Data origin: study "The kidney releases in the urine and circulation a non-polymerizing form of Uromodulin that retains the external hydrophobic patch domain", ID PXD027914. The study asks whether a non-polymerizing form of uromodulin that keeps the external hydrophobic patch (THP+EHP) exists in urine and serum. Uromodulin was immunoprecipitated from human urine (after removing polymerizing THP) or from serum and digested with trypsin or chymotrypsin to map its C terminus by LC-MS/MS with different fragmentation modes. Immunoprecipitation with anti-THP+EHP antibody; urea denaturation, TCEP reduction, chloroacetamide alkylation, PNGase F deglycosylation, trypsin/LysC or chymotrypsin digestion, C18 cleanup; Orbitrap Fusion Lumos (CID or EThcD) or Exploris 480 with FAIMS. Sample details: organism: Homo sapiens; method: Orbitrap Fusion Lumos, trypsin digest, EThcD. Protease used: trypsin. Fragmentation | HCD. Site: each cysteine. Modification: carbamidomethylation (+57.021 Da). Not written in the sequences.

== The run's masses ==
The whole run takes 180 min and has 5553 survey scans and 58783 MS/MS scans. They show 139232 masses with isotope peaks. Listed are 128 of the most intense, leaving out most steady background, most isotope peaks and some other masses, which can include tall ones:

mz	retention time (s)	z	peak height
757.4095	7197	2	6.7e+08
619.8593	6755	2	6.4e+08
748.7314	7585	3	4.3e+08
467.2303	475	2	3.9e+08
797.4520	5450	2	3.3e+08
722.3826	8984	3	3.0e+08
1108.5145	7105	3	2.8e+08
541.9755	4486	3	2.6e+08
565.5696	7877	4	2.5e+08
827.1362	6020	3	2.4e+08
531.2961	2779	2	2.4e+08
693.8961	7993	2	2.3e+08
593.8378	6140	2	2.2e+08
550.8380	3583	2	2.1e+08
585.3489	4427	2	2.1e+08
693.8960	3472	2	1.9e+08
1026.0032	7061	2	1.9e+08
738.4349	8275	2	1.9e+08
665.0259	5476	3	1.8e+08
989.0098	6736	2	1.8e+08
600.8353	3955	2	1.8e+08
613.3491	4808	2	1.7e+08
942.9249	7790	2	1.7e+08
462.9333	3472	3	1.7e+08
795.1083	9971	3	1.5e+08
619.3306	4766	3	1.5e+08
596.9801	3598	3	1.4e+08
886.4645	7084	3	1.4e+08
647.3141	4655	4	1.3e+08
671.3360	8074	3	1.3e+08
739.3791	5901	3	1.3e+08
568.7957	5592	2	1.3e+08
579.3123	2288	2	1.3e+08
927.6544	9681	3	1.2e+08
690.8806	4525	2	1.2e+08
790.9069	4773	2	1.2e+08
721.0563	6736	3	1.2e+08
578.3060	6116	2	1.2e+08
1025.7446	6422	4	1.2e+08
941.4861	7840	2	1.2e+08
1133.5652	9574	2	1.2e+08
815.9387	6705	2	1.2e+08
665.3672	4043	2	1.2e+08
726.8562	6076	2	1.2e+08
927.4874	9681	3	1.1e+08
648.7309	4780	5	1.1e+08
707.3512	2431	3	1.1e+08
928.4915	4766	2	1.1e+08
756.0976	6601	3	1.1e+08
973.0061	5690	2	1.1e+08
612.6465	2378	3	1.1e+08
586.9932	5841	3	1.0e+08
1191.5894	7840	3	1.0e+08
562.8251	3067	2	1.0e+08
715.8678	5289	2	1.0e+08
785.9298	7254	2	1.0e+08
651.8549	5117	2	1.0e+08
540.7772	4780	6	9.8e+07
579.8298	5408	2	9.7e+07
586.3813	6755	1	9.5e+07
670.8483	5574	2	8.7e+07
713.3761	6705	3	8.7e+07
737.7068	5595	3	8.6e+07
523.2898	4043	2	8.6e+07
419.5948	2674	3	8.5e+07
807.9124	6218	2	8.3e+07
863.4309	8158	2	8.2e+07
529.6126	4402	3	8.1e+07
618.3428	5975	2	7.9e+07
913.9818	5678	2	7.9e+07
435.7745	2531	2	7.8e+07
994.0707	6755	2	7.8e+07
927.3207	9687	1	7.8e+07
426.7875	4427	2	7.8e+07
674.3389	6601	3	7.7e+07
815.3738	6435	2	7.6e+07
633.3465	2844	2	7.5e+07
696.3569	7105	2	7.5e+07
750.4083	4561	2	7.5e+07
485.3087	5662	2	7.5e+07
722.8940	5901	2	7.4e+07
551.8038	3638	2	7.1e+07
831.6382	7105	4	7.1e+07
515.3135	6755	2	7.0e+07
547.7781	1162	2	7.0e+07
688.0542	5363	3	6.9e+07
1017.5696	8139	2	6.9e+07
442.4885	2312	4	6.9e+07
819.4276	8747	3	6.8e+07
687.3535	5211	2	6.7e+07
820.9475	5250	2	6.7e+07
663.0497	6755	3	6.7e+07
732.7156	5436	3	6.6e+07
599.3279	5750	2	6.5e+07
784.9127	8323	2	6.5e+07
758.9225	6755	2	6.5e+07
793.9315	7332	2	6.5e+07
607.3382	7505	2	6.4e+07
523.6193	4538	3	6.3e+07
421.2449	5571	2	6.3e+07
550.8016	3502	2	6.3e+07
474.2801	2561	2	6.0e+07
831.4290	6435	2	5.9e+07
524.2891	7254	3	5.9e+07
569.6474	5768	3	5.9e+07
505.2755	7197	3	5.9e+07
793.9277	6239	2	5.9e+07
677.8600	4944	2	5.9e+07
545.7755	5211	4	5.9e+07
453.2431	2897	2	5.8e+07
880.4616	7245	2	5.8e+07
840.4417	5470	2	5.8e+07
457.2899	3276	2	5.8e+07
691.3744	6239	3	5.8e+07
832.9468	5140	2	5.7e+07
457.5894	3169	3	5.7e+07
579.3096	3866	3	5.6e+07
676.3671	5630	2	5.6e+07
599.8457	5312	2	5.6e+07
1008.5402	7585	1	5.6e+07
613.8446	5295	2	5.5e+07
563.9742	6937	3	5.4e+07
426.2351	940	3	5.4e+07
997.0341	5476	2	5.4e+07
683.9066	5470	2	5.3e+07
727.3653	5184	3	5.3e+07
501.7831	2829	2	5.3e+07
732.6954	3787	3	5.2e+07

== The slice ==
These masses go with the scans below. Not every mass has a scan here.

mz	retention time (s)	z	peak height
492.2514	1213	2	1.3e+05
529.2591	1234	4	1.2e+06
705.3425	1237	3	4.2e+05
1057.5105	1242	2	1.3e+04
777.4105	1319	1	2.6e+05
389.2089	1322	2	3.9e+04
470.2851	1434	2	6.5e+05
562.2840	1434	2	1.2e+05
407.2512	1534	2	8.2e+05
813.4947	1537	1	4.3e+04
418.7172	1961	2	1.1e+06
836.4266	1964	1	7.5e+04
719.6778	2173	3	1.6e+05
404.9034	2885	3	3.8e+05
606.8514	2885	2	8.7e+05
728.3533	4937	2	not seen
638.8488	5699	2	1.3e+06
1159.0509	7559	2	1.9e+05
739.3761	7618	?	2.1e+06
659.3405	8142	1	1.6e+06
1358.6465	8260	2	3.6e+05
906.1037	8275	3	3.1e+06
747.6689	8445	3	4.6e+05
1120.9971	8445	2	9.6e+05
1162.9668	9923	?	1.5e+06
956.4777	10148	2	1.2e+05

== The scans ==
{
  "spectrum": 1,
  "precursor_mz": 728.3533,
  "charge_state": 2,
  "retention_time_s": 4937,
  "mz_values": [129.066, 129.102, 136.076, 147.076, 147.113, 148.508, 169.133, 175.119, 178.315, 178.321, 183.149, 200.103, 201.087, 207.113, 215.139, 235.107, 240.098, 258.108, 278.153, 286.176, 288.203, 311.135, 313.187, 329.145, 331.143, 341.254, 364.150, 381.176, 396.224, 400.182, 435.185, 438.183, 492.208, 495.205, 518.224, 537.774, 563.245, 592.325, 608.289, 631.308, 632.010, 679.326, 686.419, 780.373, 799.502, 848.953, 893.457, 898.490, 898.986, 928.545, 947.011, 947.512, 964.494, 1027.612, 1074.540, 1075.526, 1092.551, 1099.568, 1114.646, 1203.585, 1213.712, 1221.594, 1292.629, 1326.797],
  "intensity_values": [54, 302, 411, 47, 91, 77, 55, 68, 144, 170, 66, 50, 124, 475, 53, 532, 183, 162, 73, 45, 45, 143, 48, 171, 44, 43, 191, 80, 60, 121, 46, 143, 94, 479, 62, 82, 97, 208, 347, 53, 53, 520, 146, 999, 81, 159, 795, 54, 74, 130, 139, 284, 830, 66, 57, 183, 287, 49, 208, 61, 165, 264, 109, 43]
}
Marked peaks: 147.113 -> y(1); 278.153 -> y(2); 438.183 -> y(3); 495.205 -> y(4); 608.289 -> y(5); 679.326 -> y(6); 780.373 -> y(7); 893.457 -> y(8); 964.494 -> y(9); 1092.551 -> y(10); 1221.594 -> y(11); 1292.629 -> y(12); 235.107 -> b(2); 364.150 -> b(3); 492.208 -> b(4); 563.245 -> b(5); 129.102 -> y(1)-H2O; 1074.540 -> y(10)-H2O; 1075.526 -> y(10)-NH3; 537.774 -> y(10)-H2O²⁺; 1203.585 -> y(11)-H2O; 207.113 -> a(2); 200.103 -> internal QA; 201.087 -> internal AE; 215.139 -> internal LT; 240.098 -> internal EQ-H2O; 258.108 -> internal EQ; 286.176 -> internal ALT; 311.135 -> internal AEQ-H2O; 313.187 -> internal QAL; 329.145 -> internal AEQ; 331.143 -> internal LGC; 400.182 -> internal AEQA; 136.076 -> imm. Y
Possible identities:
1. YAEQALTALGCMK 99%

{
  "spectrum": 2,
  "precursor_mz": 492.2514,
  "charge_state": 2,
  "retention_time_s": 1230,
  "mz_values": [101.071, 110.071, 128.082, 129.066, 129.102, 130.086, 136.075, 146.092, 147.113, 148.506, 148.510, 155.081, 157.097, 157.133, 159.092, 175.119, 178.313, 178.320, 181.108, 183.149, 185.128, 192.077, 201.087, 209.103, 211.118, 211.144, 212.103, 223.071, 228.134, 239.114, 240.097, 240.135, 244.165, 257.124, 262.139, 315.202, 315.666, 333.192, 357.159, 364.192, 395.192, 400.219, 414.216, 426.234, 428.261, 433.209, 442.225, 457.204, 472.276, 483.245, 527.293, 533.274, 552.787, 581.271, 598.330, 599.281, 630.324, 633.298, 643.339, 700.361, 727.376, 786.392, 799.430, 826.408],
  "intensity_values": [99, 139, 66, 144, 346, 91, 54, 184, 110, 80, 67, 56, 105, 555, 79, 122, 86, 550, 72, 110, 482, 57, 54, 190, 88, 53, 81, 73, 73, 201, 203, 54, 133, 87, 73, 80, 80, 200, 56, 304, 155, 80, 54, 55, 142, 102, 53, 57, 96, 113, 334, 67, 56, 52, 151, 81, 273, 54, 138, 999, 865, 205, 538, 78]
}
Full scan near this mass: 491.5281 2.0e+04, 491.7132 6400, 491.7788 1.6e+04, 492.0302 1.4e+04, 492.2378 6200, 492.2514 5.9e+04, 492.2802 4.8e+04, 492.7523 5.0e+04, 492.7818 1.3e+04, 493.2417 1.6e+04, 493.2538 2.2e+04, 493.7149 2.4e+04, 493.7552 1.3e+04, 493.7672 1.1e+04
Marked peaks: 147.113 -> y(1); 333.192 -> y(2); 533.274 -> y(4); 630.324 -> y(5); 315.666 -> y(5)²⁺; 727.376 -> y(6); 364.192 -> y(6)²⁺; 257.124 -> b(2); 129.102 -> y(1)-H2O; 130.086 -> y(1)-NH3; 239.114 -> b(2)-H2O; 240.097 -> b(2)-NH3; 633.298 -> b(6)-H2O; 101.071 -> a(1); 483.245 -> precursor-H2O²⁺; 395.192 -> internal PPAE; 581.271 -> internal PPAEW; 159.092 -> imm. W
Possible identities:
1. QQPPAEWK 85%

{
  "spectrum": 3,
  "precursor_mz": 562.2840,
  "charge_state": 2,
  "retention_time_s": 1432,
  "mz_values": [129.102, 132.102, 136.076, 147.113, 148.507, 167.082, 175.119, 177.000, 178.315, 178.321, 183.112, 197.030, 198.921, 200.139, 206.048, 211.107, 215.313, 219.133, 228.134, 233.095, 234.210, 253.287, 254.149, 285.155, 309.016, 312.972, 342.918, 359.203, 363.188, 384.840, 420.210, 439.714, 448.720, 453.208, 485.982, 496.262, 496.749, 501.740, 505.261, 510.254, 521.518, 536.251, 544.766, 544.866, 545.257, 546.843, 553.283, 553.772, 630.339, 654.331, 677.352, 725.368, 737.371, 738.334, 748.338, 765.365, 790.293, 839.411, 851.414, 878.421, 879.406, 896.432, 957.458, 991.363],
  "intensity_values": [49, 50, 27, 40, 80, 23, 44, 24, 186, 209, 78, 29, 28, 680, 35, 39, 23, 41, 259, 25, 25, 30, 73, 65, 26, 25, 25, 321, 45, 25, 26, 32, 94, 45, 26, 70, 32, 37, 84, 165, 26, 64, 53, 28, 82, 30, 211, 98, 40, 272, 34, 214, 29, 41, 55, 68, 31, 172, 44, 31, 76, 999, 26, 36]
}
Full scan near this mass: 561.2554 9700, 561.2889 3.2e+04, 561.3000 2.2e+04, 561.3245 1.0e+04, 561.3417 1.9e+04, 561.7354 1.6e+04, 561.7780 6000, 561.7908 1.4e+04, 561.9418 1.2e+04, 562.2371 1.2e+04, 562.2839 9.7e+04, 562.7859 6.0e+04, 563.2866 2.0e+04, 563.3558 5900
Marked peaks: 175.119 -> y(1); 359.203 -> y(3); 496.262 -> y(4); 553.283 -> y(5); 654.331 -> y(6); 725.368 -> y(7); 363.188 -> y(7)²⁺; 839.411 -> y(8); 420.210 -> y(8)²⁺; 896.432 -> y(9); 448.720 -> y(9)²⁺; 505.261 -> y(10)²⁺; 228.134 -> b(2); 285.155 -> b(3); 765.365 -> b(8); 878.421 -> y(9)-H2O; 879.406 -> y(9)-NH3; 439.714 -> y(9)-H2O²⁺; 496.749 -> y(10)-NH3²⁺; 211.107 -> b(2)-NH3; 453.208 -> b(5)-NH3; 748.338 -> b(8)-NH3; 200.139 -> a(2); 737.371 -> a(8); 553.772 -> precursor-NH3²⁺
Possible identities:
1. NLGNATGHPSR 99%

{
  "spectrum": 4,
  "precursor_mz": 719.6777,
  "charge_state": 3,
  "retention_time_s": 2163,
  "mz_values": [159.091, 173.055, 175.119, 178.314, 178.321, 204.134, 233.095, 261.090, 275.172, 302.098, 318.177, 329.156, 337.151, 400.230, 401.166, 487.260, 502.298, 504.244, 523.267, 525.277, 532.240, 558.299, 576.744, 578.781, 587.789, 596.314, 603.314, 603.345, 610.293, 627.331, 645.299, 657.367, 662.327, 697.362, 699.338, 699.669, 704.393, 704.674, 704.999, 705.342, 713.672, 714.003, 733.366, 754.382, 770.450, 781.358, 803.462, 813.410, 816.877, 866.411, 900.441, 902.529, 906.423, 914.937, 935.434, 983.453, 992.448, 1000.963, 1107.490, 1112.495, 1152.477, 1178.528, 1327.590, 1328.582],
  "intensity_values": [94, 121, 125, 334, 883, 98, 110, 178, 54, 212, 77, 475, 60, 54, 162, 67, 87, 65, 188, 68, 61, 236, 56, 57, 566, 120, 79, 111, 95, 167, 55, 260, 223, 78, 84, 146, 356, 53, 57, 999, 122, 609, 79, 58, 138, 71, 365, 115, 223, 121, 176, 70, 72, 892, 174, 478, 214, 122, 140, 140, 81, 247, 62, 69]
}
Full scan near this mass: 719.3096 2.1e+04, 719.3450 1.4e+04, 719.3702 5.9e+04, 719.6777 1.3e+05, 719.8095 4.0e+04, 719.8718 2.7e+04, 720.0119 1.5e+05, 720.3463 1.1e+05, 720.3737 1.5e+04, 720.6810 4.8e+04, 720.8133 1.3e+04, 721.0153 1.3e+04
Marked peaks: 175.119 -> y(1); 523.267 -> y(8)²⁺; 587.789 -> y(9)²⁺; 645.299 -> y(10)²⁺; 781.358 -> y(13)²⁺; 816.877 -> y(14)²⁺; 866.411 -> y(15)²⁺; 914.937 -> y(16)²⁺; 610.293 -> y(16)³⁺; 662.327 -> y(17)³⁺; 173.055 -> b(1); 329.156 -> b(2); 525.277 -> b(4); 596.314 -> b(5); 697.362 -> b(6); 754.382 -> b(7); 983.453 -> b(9); 1112.495 -> b(10); 1327.590 -> b(12); 627.331 -> y(5)-NH3; 813.410 -> y(6)-NH3; 900.441 -> y(7)-NH3; 578.781 -> y(9)-H2O²⁺; 906.423 -> y(16)-NH3²⁺; 713.672 -> precursor-H2O³⁺; 714.003 -> precursor-NH3³⁺; 159.091 -> imm. W; 1328.582 -> b(12) 13C
Possible identities:
1. [Carbamyl]-ERPVATGNDEQSWAQNRR 85%

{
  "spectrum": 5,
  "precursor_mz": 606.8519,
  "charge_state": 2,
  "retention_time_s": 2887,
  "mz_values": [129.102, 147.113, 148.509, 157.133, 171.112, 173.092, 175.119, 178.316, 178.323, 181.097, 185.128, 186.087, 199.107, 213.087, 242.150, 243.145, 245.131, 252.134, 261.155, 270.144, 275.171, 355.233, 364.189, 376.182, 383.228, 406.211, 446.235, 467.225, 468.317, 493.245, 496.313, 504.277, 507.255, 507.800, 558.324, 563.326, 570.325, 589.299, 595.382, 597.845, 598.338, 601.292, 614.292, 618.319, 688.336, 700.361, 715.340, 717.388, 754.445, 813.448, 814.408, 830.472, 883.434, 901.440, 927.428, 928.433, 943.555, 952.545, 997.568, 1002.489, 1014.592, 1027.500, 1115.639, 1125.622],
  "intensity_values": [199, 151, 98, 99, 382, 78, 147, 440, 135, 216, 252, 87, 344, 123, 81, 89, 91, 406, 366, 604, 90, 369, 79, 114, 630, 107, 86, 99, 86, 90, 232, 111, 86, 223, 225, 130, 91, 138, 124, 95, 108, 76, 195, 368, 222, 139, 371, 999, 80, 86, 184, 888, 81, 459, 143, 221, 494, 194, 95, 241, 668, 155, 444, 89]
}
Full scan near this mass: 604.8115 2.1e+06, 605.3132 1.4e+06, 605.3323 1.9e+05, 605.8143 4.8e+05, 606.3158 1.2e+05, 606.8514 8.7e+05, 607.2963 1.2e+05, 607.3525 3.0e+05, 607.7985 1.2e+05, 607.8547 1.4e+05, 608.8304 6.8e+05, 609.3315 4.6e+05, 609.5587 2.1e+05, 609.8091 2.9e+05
Marked peaks: 147.113 -> y(1); 261.155 -> y(2); 376.182 -> y(3); 504.277 -> y(4); 618.319 -> y(5); 717.388 -> y(6); 830.472 -> y(7); 943.555 -> y(8); 1014.592 -> y(9); 507.800 -> y(9)²⁺; 1115.639 -> y(10); 558.324 -> y(10)²⁺; 199.107 -> b(2); 270.144 -> b(3); 383.228 -> b(4); 496.313 -> b(5); 595.382 -> b(6); 952.545 -> b(9); 129.102 -> y(1)-H2O; 243.145 -> y(2)-H2O; 601.292 -> y(5)-NH3; 700.361 -> y(6)-NH3; 813.448 -> y(7)-NH3; 997.568 -> y(9)-NH3; 181.097 -> b(2)-H2O; 252.134 -> b(3)-H2O; 171.112 -> a(2); 242.150 -> a(3); 355.233 -> a(4); 468.317 -> a(5); 597.845 -> precursor-H2O²⁺; 598.338 -> precursor-NH3²⁺; 157.133 -> internal AL-CO; 173.092 -> internal TA; 185.128 -> internal AL
Possible identities:
1. PTALIVNKDNK 99%

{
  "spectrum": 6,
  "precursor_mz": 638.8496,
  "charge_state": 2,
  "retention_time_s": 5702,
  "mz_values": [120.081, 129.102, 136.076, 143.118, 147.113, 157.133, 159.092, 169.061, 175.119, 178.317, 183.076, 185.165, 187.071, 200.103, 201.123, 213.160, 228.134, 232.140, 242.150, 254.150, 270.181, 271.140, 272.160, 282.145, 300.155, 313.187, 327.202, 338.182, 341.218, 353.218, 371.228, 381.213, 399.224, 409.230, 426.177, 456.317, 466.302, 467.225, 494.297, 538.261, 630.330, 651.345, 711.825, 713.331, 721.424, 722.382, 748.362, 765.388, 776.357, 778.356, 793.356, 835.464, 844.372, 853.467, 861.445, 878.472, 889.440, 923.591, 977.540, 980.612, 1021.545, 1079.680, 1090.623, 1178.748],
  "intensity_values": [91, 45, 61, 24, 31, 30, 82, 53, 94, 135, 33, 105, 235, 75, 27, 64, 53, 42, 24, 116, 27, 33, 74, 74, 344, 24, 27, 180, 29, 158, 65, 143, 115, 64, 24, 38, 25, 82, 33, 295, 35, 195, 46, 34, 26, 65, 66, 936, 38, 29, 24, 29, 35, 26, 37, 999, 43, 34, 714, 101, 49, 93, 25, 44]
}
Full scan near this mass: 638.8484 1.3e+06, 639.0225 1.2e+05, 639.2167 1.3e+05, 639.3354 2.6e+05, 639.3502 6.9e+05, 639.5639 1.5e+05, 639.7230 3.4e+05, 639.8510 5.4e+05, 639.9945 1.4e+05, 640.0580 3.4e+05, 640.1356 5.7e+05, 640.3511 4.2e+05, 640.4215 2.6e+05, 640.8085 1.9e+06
Marked peaks: 175.119 -> y(1); 338.182 -> y(2); 467.225 -> y(3); 538.261 -> y(4); 651.345 -> y(5); 765.388 -> y(6); 878.472 -> y(7); 977.540 -> y(8); 1090.623 -> y(9); 187.071 -> b(2); 300.155 -> b(3); 399.224 -> b(4); 748.362 -> y(6)-NH3; 861.445 -> y(7)-NH3; 169.061 -> b(2)-H2O; 282.145 -> b(3)-H2O; 381.213 -> b(4)-H2O; 494.297 -> b(5)-H2O; 721.424 -> b(7)-H2O; 272.160 -> a(3); 371.228 -> a(4); 630.330 -> precursor-NH3²⁺; 185.165 -> internal IV-CO; 213.160 -> internal IV; 228.134 -> internal IN; 270.181 -> internal GIV; 327.202 -> internal VIN; 341.218 -> internal INL; 136.076 -> imm. Y
Possible identities:
1. EGIVINLAEYR 99%
Probable second peptide in the scan: AQAAGVQLVVGPLEKPLVK (3+), giving 147.113 -> y(1); 200.103 -> b(2); 271.140 -> b(3); 456.317 -> y(4); 923.591 -> y(8); 980.612 -> y(9); 1079.680 -> y(10); 1178.748 -> y(11)

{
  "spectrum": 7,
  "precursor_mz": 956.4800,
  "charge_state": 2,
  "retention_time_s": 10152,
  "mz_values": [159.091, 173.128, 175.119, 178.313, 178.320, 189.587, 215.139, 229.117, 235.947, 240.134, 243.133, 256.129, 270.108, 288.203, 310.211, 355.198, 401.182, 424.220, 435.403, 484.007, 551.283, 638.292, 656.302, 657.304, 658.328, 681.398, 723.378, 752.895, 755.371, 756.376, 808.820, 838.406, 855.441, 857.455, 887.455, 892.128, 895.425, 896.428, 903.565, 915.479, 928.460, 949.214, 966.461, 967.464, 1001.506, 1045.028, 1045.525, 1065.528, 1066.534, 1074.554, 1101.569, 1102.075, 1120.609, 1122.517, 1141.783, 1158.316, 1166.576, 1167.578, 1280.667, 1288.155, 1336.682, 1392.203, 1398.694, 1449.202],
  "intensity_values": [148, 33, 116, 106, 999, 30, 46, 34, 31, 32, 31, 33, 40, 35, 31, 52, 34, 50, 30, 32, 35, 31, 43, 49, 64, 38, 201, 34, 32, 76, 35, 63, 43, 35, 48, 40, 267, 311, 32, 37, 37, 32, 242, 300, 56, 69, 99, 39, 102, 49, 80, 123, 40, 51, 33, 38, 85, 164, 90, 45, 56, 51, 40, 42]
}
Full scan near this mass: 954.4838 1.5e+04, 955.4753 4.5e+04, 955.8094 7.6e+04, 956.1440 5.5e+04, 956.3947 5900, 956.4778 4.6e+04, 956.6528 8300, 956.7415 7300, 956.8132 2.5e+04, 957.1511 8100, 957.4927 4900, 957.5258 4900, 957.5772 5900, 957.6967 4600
Marked peaks: nothing assigned
Possible identities: unassigned

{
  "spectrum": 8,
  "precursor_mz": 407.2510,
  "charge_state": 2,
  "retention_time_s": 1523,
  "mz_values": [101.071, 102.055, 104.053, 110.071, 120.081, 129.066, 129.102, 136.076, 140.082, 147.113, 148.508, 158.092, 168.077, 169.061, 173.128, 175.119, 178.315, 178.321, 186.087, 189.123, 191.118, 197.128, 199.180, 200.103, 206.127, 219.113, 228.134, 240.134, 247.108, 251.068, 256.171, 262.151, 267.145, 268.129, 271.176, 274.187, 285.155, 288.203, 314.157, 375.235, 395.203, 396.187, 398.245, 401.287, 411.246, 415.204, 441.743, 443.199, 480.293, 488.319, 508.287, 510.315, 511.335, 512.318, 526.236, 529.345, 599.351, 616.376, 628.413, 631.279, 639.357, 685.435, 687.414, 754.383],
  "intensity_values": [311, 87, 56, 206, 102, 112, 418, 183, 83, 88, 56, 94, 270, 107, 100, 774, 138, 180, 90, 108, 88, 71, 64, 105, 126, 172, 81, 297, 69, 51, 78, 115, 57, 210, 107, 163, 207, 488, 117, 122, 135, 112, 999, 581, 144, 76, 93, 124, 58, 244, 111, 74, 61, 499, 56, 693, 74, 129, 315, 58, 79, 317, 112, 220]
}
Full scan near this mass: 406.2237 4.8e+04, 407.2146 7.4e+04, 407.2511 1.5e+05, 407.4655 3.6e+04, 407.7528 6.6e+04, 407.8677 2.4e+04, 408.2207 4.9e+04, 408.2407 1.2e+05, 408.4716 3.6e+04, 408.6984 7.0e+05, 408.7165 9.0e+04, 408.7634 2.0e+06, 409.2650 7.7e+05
Marked peaks: 175.119 -> y(1); 288.203 -> y(2); 401.287 -> y(3); 529.345 -> y(4); 628.413 -> y(5); 685.435 -> y(6); 186.087 -> b(2); 285.155 -> b(3); 271.176 -> y(2)-NH3; 511.335 -> y(4)-H2O; 512.318 -> y(4)-NH3; 168.077 -> b(2)-H2O; 169.061 -> b(2)-NH3; 267.145 -> b(3)-H2O; 268.129 -> b(3)-NH3; 395.203 -> b(4)-H2O; 396.187 -> b(4)-NH3; 508.287 -> b(5)-H2O; 101.071 -> a(1); 158.092 -> a(2); 398.245 -> precursor-H2O²⁺; 228.134 -> internal VQ
Possible identities:
1. QGVQIIR 99%

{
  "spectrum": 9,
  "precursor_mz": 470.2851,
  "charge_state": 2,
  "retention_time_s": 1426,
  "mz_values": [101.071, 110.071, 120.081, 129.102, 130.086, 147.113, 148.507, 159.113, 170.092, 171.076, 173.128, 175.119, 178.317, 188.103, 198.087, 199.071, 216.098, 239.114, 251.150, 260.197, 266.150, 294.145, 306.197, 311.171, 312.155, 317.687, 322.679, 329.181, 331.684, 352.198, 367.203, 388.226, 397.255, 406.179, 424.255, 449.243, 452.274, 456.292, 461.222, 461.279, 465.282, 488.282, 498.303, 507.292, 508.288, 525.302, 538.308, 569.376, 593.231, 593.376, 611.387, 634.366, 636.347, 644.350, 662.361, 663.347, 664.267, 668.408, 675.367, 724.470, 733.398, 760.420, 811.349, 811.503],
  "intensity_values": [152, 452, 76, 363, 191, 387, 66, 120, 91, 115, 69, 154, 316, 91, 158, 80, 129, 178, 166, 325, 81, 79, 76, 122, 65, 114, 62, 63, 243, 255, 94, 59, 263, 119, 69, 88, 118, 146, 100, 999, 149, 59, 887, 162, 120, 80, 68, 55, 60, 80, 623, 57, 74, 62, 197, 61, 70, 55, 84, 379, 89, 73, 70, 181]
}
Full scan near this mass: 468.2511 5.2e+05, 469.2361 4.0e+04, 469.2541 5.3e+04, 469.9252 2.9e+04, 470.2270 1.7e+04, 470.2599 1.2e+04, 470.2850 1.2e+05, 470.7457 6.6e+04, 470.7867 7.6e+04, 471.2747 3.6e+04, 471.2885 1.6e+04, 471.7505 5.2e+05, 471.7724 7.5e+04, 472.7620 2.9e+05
Marked peaks: 147.113 -> y(1); 260.197 -> y(2); 397.255 -> y(3); 498.303 -> y(4); 611.387 -> y(5); 306.197 -> y(5)²⁺; 724.470 -> y(6); 811.503 -> y(7); 216.098 -> b(2); 329.181 -> b(3); 129.102 -> y(1)-H2O; 130.086 -> y(1)-NH3; 593.376 -> y(5)-H2O; 198.087 -> b(2)-H2O; 199.071 -> b(2)-NH3; 311.171 -> b(3)-H2O; 312.155 -> b(3)-NH3; 424.255 -> b(4)-H2O; 525.302 -> b(5)-H2O; 662.361 -> b(6)-H2O; 663.347 -> b(6)-NH3; 331.684 -> b(6)-H2O²⁺; 388.226 -> b(7)-H2O²⁺; 101.071 -> a(1); 188.103 -> a(2); 461.279 -> precursor-H2O²⁺; 239.114 -> internal TH; 251.150 -> internal HL; 352.198 -> internal LTH; 465.282 -> internal LLTH; 110.071 -> imm. H
Possible identities:
1. QSLLTHLK 99%

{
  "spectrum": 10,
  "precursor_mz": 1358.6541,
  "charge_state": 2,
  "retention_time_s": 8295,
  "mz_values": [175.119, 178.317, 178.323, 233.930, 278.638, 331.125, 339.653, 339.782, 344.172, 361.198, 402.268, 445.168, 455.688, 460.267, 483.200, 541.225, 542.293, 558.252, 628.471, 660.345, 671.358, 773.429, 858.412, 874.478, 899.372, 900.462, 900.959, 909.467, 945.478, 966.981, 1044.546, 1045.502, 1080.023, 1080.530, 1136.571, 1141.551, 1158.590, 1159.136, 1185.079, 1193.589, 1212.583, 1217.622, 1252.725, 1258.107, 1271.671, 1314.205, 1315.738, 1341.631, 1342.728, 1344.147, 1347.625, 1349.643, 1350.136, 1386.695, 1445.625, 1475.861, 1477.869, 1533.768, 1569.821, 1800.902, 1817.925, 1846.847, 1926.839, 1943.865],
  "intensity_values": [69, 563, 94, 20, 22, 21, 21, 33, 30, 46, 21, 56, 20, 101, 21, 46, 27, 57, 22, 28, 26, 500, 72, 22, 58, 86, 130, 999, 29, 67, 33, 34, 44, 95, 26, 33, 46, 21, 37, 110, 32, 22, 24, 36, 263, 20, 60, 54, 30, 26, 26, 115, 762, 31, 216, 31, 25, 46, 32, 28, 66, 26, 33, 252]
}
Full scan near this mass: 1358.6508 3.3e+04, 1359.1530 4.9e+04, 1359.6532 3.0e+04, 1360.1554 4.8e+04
Marked peaks: 175.119 -> y(1); 361.198 -> y(2); 460.267 -> y(3); 660.345 -> y(5); 773.429 -> y(6); 945.478 -> y(8); 1044.546 -> y(9); 1158.590 -> y(10); 1271.671 -> y(11); 1386.695 -> y(12); 1533.768 -> y(13); 1817.925 -> y(15); 909.467 -> y(15)²⁺; 966.981 -> y(16)²⁺; 1080.023 -> y(18)²⁺; 1136.571 -> y(19)²⁺; 1193.589 -> y(20)²⁺; 1258.107 -> y(21)²⁺; 331.125 -> b(3); 445.168 -> b(4); 558.252 -> b(5); 899.372 -> b(8); 1445.625 -> b(12); 1943.865 -> b(17); 344.172 -> y(2)-NH3; 1141.551 -> y(10)-NH3; 1800.902 -> y(15)-NH3; 900.462 -> y(15)-H2O²⁺; 900.959 -> y(15)-NH3²⁺; 1185.079 -> y(20)-NH3²⁺; 541.225 -> b(5)-NH3; 1926.839 -> b(17)-NH3; 1349.643 -> precursor-H2O²⁺; 1350.136 -> precursor-NH3²⁺; 1080.530 -> y(18)²⁺ 13C
Possible identities:
1. NSENLPEDQRFDLNVGDIAEVWR 99%

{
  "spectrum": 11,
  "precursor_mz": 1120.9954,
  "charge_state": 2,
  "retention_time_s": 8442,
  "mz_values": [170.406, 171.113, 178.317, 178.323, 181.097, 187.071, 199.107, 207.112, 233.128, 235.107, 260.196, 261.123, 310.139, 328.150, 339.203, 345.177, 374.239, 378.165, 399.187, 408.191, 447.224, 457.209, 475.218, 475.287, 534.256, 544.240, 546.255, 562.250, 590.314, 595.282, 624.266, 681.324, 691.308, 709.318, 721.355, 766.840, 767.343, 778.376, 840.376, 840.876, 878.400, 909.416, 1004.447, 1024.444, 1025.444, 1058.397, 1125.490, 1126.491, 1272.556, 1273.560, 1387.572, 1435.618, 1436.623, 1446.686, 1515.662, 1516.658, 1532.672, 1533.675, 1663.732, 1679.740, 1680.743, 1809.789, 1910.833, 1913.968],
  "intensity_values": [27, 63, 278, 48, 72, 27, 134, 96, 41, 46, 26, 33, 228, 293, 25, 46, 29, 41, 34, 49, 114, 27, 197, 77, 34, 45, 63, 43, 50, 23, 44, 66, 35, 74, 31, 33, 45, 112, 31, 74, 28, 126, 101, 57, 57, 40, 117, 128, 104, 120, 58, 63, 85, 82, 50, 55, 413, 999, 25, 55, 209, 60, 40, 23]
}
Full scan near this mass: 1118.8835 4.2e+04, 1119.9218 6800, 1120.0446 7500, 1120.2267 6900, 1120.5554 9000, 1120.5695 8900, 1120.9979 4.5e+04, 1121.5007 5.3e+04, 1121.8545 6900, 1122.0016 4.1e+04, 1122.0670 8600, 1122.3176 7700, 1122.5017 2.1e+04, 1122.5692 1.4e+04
Marked peaks: 260.196 -> y(2); 374.239 -> y(3); 475.287 -> y(4); 590.314 -> y(5); 721.355 -> y(6); 778.376 -> y(7); 909.416 -> y(8); 1024.444 -> y(9); 1125.490 -> y(10); 1272.556 -> y(11); 1435.618 -> y(12); 1532.672 -> y(13); 766.840 -> y(13)²⁺; 1679.740 -> y(14); 840.376 -> y(14)²⁺; 235.107 -> b(2); 562.250 -> b(5); 709.318 -> b(6); 544.240 -> b(5)-H2O; 691.308 -> b(6)-H2O; 207.112 -> a(2); 534.256 -> a(5); 681.324 -> a(6); 310.139 -> internal PTE-H2O; 328.150 -> internal PTE; 378.165 -> internal TEF; 408.191 -> internal FPY; 475.218 -> internal PTEF; 624.266 -> internal PYFTD; 767.343 -> y(13)²⁺ 13C; 1025.444 -> y(9) 13C; 1126.491 -> y(10) 13C; 1273.560 -> y(11) 13C; 1436.623 -> y(12) 13C
Possible identities:
1. AYPTEFPYFTDMGMDTNIK 99%

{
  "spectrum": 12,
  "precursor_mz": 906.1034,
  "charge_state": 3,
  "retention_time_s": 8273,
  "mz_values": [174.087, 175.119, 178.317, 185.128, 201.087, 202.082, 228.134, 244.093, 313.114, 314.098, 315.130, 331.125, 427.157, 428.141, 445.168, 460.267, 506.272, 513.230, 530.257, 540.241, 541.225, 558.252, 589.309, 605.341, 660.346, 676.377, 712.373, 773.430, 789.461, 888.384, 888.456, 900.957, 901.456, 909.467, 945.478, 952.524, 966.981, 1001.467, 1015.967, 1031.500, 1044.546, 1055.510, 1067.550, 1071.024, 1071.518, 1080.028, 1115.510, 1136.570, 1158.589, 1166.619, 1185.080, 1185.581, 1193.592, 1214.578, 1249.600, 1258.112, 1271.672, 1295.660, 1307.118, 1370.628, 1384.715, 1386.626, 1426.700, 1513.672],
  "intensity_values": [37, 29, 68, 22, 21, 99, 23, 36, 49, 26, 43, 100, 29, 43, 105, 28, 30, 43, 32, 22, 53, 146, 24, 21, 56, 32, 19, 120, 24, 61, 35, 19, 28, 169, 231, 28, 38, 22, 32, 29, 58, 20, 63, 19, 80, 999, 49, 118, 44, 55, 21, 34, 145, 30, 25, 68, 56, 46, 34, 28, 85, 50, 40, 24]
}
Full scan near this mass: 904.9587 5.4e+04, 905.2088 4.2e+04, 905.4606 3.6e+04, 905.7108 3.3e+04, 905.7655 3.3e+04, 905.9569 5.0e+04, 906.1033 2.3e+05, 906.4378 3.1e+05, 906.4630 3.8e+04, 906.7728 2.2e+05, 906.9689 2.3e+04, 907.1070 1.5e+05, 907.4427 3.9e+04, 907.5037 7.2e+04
The same neutral mass as scan 10, at another charge and at about the same time. Shared peaks include that scan's y(10), y(11), y(15)²⁺, y(16)²⁺, y(18)²⁺, y(19)²⁺, y(20)²⁺ and y(21)²⁺.
Marked peaks: 175.119 -> y(1); 460.267 -> y(3); 589.309 -> y(4); 660.346 -> y(5); 773.430 -> y(6); 888.456 -> y(7); 945.478 -> y(8); 1044.546 -> y(9); 1158.589 -> y(10); 1271.672 -> y(11); 909.467 -> y(15)²⁺; 966.981 -> y(16)²⁺; 1031.500 -> y(17)²⁺; 1080.028 -> y(18)²⁺; 1136.570 -> y(19)²⁺; 1193.592 -> y(20)²⁺; 1258.112 -> y(21)²⁺; 202.082 -> b(2); 331.125 -> b(3); 445.168 -> b(4); 558.252 -> b(5); 900.957 -> y(15)-NH3²⁺; 1071.024 -> y(18)-H2O²⁺; 1071.518 -> y(18)-NH3²⁺; 1185.080 -> y(20)-NH3²⁺; 1249.600 -> y(21)-NH3²⁺; 313.114 -> b(3)-H2O; 314.098 -> b(3)-NH3; 427.157 -> b(4)-H2O; 428.141 -> b(4)-NH3; 540.241 -> b(5)-H2O; 541.225 -> b(5)-NH3; 174.087 -> a(2); 530.257 -> a(5); 185.128 -> internal IA; 201.087 -> internal AE; 244.093 -> internal EN; 901.456 -> y(15)-NH3²⁺ 13C; 1185.581 -> y(20)-NH3²⁺ 13C
Possible identities:
1. NSENLPEDQRFDLNVGDIAEVWR 99%
Probable second peptide in the scan: GVAGAESIFEQLDEDVEVDHGTIER (3+), giving 228.134 -> b(3); 712.373 -> y(6); 1055.510 -> y(9); 1513.672 -> y(13)

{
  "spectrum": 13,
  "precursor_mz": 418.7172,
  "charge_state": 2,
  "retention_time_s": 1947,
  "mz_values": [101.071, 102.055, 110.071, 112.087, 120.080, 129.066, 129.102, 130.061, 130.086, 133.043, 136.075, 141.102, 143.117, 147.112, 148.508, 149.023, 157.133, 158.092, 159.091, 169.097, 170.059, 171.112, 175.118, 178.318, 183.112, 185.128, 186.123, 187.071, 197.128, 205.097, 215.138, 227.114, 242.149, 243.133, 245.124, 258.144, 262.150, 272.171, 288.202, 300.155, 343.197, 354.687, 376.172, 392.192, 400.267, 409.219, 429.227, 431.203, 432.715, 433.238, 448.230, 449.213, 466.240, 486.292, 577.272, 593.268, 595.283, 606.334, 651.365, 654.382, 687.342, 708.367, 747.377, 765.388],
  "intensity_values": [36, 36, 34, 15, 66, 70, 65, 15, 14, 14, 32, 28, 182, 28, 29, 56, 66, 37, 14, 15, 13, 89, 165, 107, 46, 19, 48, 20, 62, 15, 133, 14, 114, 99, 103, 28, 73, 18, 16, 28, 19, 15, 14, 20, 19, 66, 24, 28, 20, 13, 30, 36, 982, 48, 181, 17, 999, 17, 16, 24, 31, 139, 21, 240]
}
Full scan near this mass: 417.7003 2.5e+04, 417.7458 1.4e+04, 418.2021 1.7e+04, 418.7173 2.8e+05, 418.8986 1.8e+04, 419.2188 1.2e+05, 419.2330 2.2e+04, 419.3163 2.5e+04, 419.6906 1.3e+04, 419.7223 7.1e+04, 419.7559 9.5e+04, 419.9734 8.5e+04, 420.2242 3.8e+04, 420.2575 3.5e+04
Marked peaks: 175.118 -> y(1); 262.150 -> y(2); 409.219 -> y(3); 466.240 -> y(4); 595.283 -> y(5); 708.367 -> y(6); 354.687 -> y(6)²⁺; 765.388 -> y(7); 129.066 -> b(2); 242.149 -> b(3); 158.092 -> y(1)-NH3; 245.124 -> y(2)-NH3; 392.192 -> y(3)-NH3; 448.230 -> y(4)-H2O; 449.213 -> y(4)-NH3; 577.272 -> y(5)-H2O; 747.377 -> y(7)-H2O; 101.071 -> a(2); 143.117 -> internal GL-CO; 171.112 -> internal GL; 187.071 -> internal EG; 205.097 -> internal GF; 215.138 -> internal LE-CO; 243.133 -> internal LE; 300.155 -> internal GLE; 102.055 -> imm. E; 112.087 -> imm. R-NH3; 120.080 -> imm. F
Possible identities:
1. AGLEGFSR 99%

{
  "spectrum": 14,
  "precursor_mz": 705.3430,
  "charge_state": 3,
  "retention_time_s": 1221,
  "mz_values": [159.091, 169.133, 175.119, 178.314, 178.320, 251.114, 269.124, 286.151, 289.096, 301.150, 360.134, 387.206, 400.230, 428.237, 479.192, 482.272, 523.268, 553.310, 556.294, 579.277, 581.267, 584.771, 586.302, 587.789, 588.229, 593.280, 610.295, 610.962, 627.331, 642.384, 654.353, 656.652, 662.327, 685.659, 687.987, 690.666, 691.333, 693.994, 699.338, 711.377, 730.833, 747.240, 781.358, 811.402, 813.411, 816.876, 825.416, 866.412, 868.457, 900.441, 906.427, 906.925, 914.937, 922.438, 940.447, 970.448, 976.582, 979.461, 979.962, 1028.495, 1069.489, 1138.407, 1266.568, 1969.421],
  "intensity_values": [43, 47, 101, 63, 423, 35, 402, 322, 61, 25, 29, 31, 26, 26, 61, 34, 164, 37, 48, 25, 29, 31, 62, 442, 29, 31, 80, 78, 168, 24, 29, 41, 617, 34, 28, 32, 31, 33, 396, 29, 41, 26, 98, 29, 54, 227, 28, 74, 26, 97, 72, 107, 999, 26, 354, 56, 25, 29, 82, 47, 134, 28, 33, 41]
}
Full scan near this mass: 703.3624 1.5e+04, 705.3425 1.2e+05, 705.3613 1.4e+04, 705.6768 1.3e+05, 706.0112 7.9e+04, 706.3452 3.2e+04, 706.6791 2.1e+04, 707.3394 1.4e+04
Relative to scan 4, this peptide measures about 43.00 Da lighter. Recurring here: that scan's y(8)²⁺, y(9)²⁺, y(13)²⁺, y(14)²⁺, y(15)²⁺, y(16)²⁺, y(16)³⁺ and y(17)³⁺. Moved by the same mass: scan 4's b(2) to 286.151, b(4) to 482.272, b(5) to 553.310, b(6) to 654.353, b(7) to 711.377.
Marked peaks: 175.119 -> y(1); 523.268 -> y(8)²⁺; 587.789 -> y(9)²⁺; 730.833 -> y(12)²⁺; 781.358 -> y(13)²⁺; 816.876 -> y(14)²⁺; 866.412 -> y(15)²⁺; 914.937 -> y(16)²⁺; 610.295 -> y(16)³⁺; 662.327 -> y(17)³⁺; 286.151 -> b(2); 482.272 -> b(4); 553.310 -> b(5); 654.353 -> b(6); 711.377 -> b(7); 825.416 -> b(8); 940.447 -> b(9); 1069.489 -> b(10); 970.448 -> b(17)²⁺; 428.237 -> y(3)-NH3; 556.294 -> y(4)-NH3; 627.331 -> y(5)-NH3; 813.411 -> y(6)-NH3; 900.441 -> y(7)-NH3; 1028.495 -> y(8)-NH3; 579.277 -> y(9)-NH3²⁺; 906.427 -> y(16)-NH3²⁺; 269.124 -> b(2)-NH3; 922.438 -> b(9)-H2O; 1266.568 -> b(12)-H2O; 699.338 -> precursor-H2O³⁺; 159.091 -> imm. W; 906.925 -> y(16)-NH3²⁺ 13C
Possible identities:
1. ERPVATGNDEQSWAQNRR 99%

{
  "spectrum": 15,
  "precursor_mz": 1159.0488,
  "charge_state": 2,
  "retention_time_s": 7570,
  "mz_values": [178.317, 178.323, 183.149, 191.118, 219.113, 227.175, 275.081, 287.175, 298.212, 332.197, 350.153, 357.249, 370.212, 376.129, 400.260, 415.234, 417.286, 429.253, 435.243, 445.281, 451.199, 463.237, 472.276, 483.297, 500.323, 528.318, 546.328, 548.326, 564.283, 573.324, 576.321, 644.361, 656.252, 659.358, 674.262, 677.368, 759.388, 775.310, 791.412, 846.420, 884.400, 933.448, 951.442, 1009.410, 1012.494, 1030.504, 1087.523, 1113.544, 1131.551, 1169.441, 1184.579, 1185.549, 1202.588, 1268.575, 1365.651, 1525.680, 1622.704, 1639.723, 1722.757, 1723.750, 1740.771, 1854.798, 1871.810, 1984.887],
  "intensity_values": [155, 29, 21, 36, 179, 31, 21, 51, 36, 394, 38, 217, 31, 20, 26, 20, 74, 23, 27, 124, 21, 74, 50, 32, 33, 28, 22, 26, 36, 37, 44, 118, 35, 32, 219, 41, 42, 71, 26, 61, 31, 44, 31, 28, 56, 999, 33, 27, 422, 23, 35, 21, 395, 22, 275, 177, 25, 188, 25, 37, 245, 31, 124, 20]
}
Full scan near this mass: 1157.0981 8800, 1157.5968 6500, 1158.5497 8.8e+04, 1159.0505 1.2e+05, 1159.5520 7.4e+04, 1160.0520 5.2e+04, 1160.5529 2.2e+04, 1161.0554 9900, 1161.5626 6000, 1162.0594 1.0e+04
Marked peaks: nothing assigned
Possible identities: not identified

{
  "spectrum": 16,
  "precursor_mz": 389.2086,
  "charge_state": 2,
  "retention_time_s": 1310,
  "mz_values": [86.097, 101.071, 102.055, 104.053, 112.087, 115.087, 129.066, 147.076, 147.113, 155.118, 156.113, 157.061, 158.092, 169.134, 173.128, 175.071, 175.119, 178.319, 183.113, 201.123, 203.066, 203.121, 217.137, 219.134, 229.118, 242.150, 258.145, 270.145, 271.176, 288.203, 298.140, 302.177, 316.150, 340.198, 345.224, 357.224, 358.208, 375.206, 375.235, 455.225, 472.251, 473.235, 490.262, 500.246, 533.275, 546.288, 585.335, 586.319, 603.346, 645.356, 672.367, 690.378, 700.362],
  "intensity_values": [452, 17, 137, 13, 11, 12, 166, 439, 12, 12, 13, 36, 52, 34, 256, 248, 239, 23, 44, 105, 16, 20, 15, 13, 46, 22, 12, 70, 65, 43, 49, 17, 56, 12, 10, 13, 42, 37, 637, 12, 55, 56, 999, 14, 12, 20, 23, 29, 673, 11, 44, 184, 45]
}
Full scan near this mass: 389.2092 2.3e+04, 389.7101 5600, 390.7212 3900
Marked peaks: 175.119 -> y(1); 288.203 -> y(2); 375.235 -> y(3); 490.262 -> y(4); 603.346 -> y(5); 302.177 -> y(5)²⁺; 690.378 -> y(6); 175.071 -> b(2); 158.092 -> y(1)-NH3; 271.176 -> y(2)-NH3; 357.224 -> y(3)-H2O; 358.208 -> y(3)-NH3; 472.251 -> y(4)-H2O; 473.235 -> y(4)-NH3; 585.335 -> y(5)-H2O; 586.319 -> y(5)-NH3; 672.367 -> y(6)-H2O; 157.061 -> b(2)-H2O; 270.145 -> b(3)-H2O; 147.076 -> a(2); 173.128 -> internal SL-CO; 183.113 -> internal SL-H2O; 201.123 -> internal SL; 203.066 -> internal DS; 229.118 -> internal LD; 298.140 -> internal SLD-H2O; 316.150 -> internal SLD; 86.097 -> imm. L/I; 112.087 -> imm. R-NH3
Possible identities:
1. SSLDSLR 98%

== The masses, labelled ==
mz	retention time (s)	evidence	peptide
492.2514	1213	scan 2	QQPPAEWK
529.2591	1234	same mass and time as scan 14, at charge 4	ERPVATGNDEQSWAQNRR
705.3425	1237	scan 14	ERPVATGNDEQSWAQNRR
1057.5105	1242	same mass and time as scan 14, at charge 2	ERPVATGNDEQSWAQNRR
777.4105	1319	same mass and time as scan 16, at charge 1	SSLDSLR
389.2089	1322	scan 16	SSLDSLR
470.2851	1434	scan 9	QSLLTHLK
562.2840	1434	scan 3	NLGNATGHPSR
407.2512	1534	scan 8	QGVQIIR
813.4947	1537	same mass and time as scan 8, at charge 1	QGVQIIR
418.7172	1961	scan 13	AGLEGFSR
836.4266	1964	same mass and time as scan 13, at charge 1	AGLEGFSR
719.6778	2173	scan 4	[Carbamyl]-ERPVATGNDEQSWAQNRR
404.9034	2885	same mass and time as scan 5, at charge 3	PTALIVNKDNK
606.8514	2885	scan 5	PTALIVNKDNK
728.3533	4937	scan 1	YAEQALTALGCMK
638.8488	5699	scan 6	EGIVINLAEYR
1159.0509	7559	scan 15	not assigned
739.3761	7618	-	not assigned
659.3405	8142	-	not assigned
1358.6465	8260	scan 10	NSENLPEDQRFDLNVGDIAEVWR
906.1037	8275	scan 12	NSENLPEDQRFDLNVGDIAEVWR
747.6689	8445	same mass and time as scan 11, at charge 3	AYPTEFPYFTDMGMDTNIK
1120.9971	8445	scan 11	AYPTEFPYFTDMGMDTNIK
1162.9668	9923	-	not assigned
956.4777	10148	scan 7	not assigned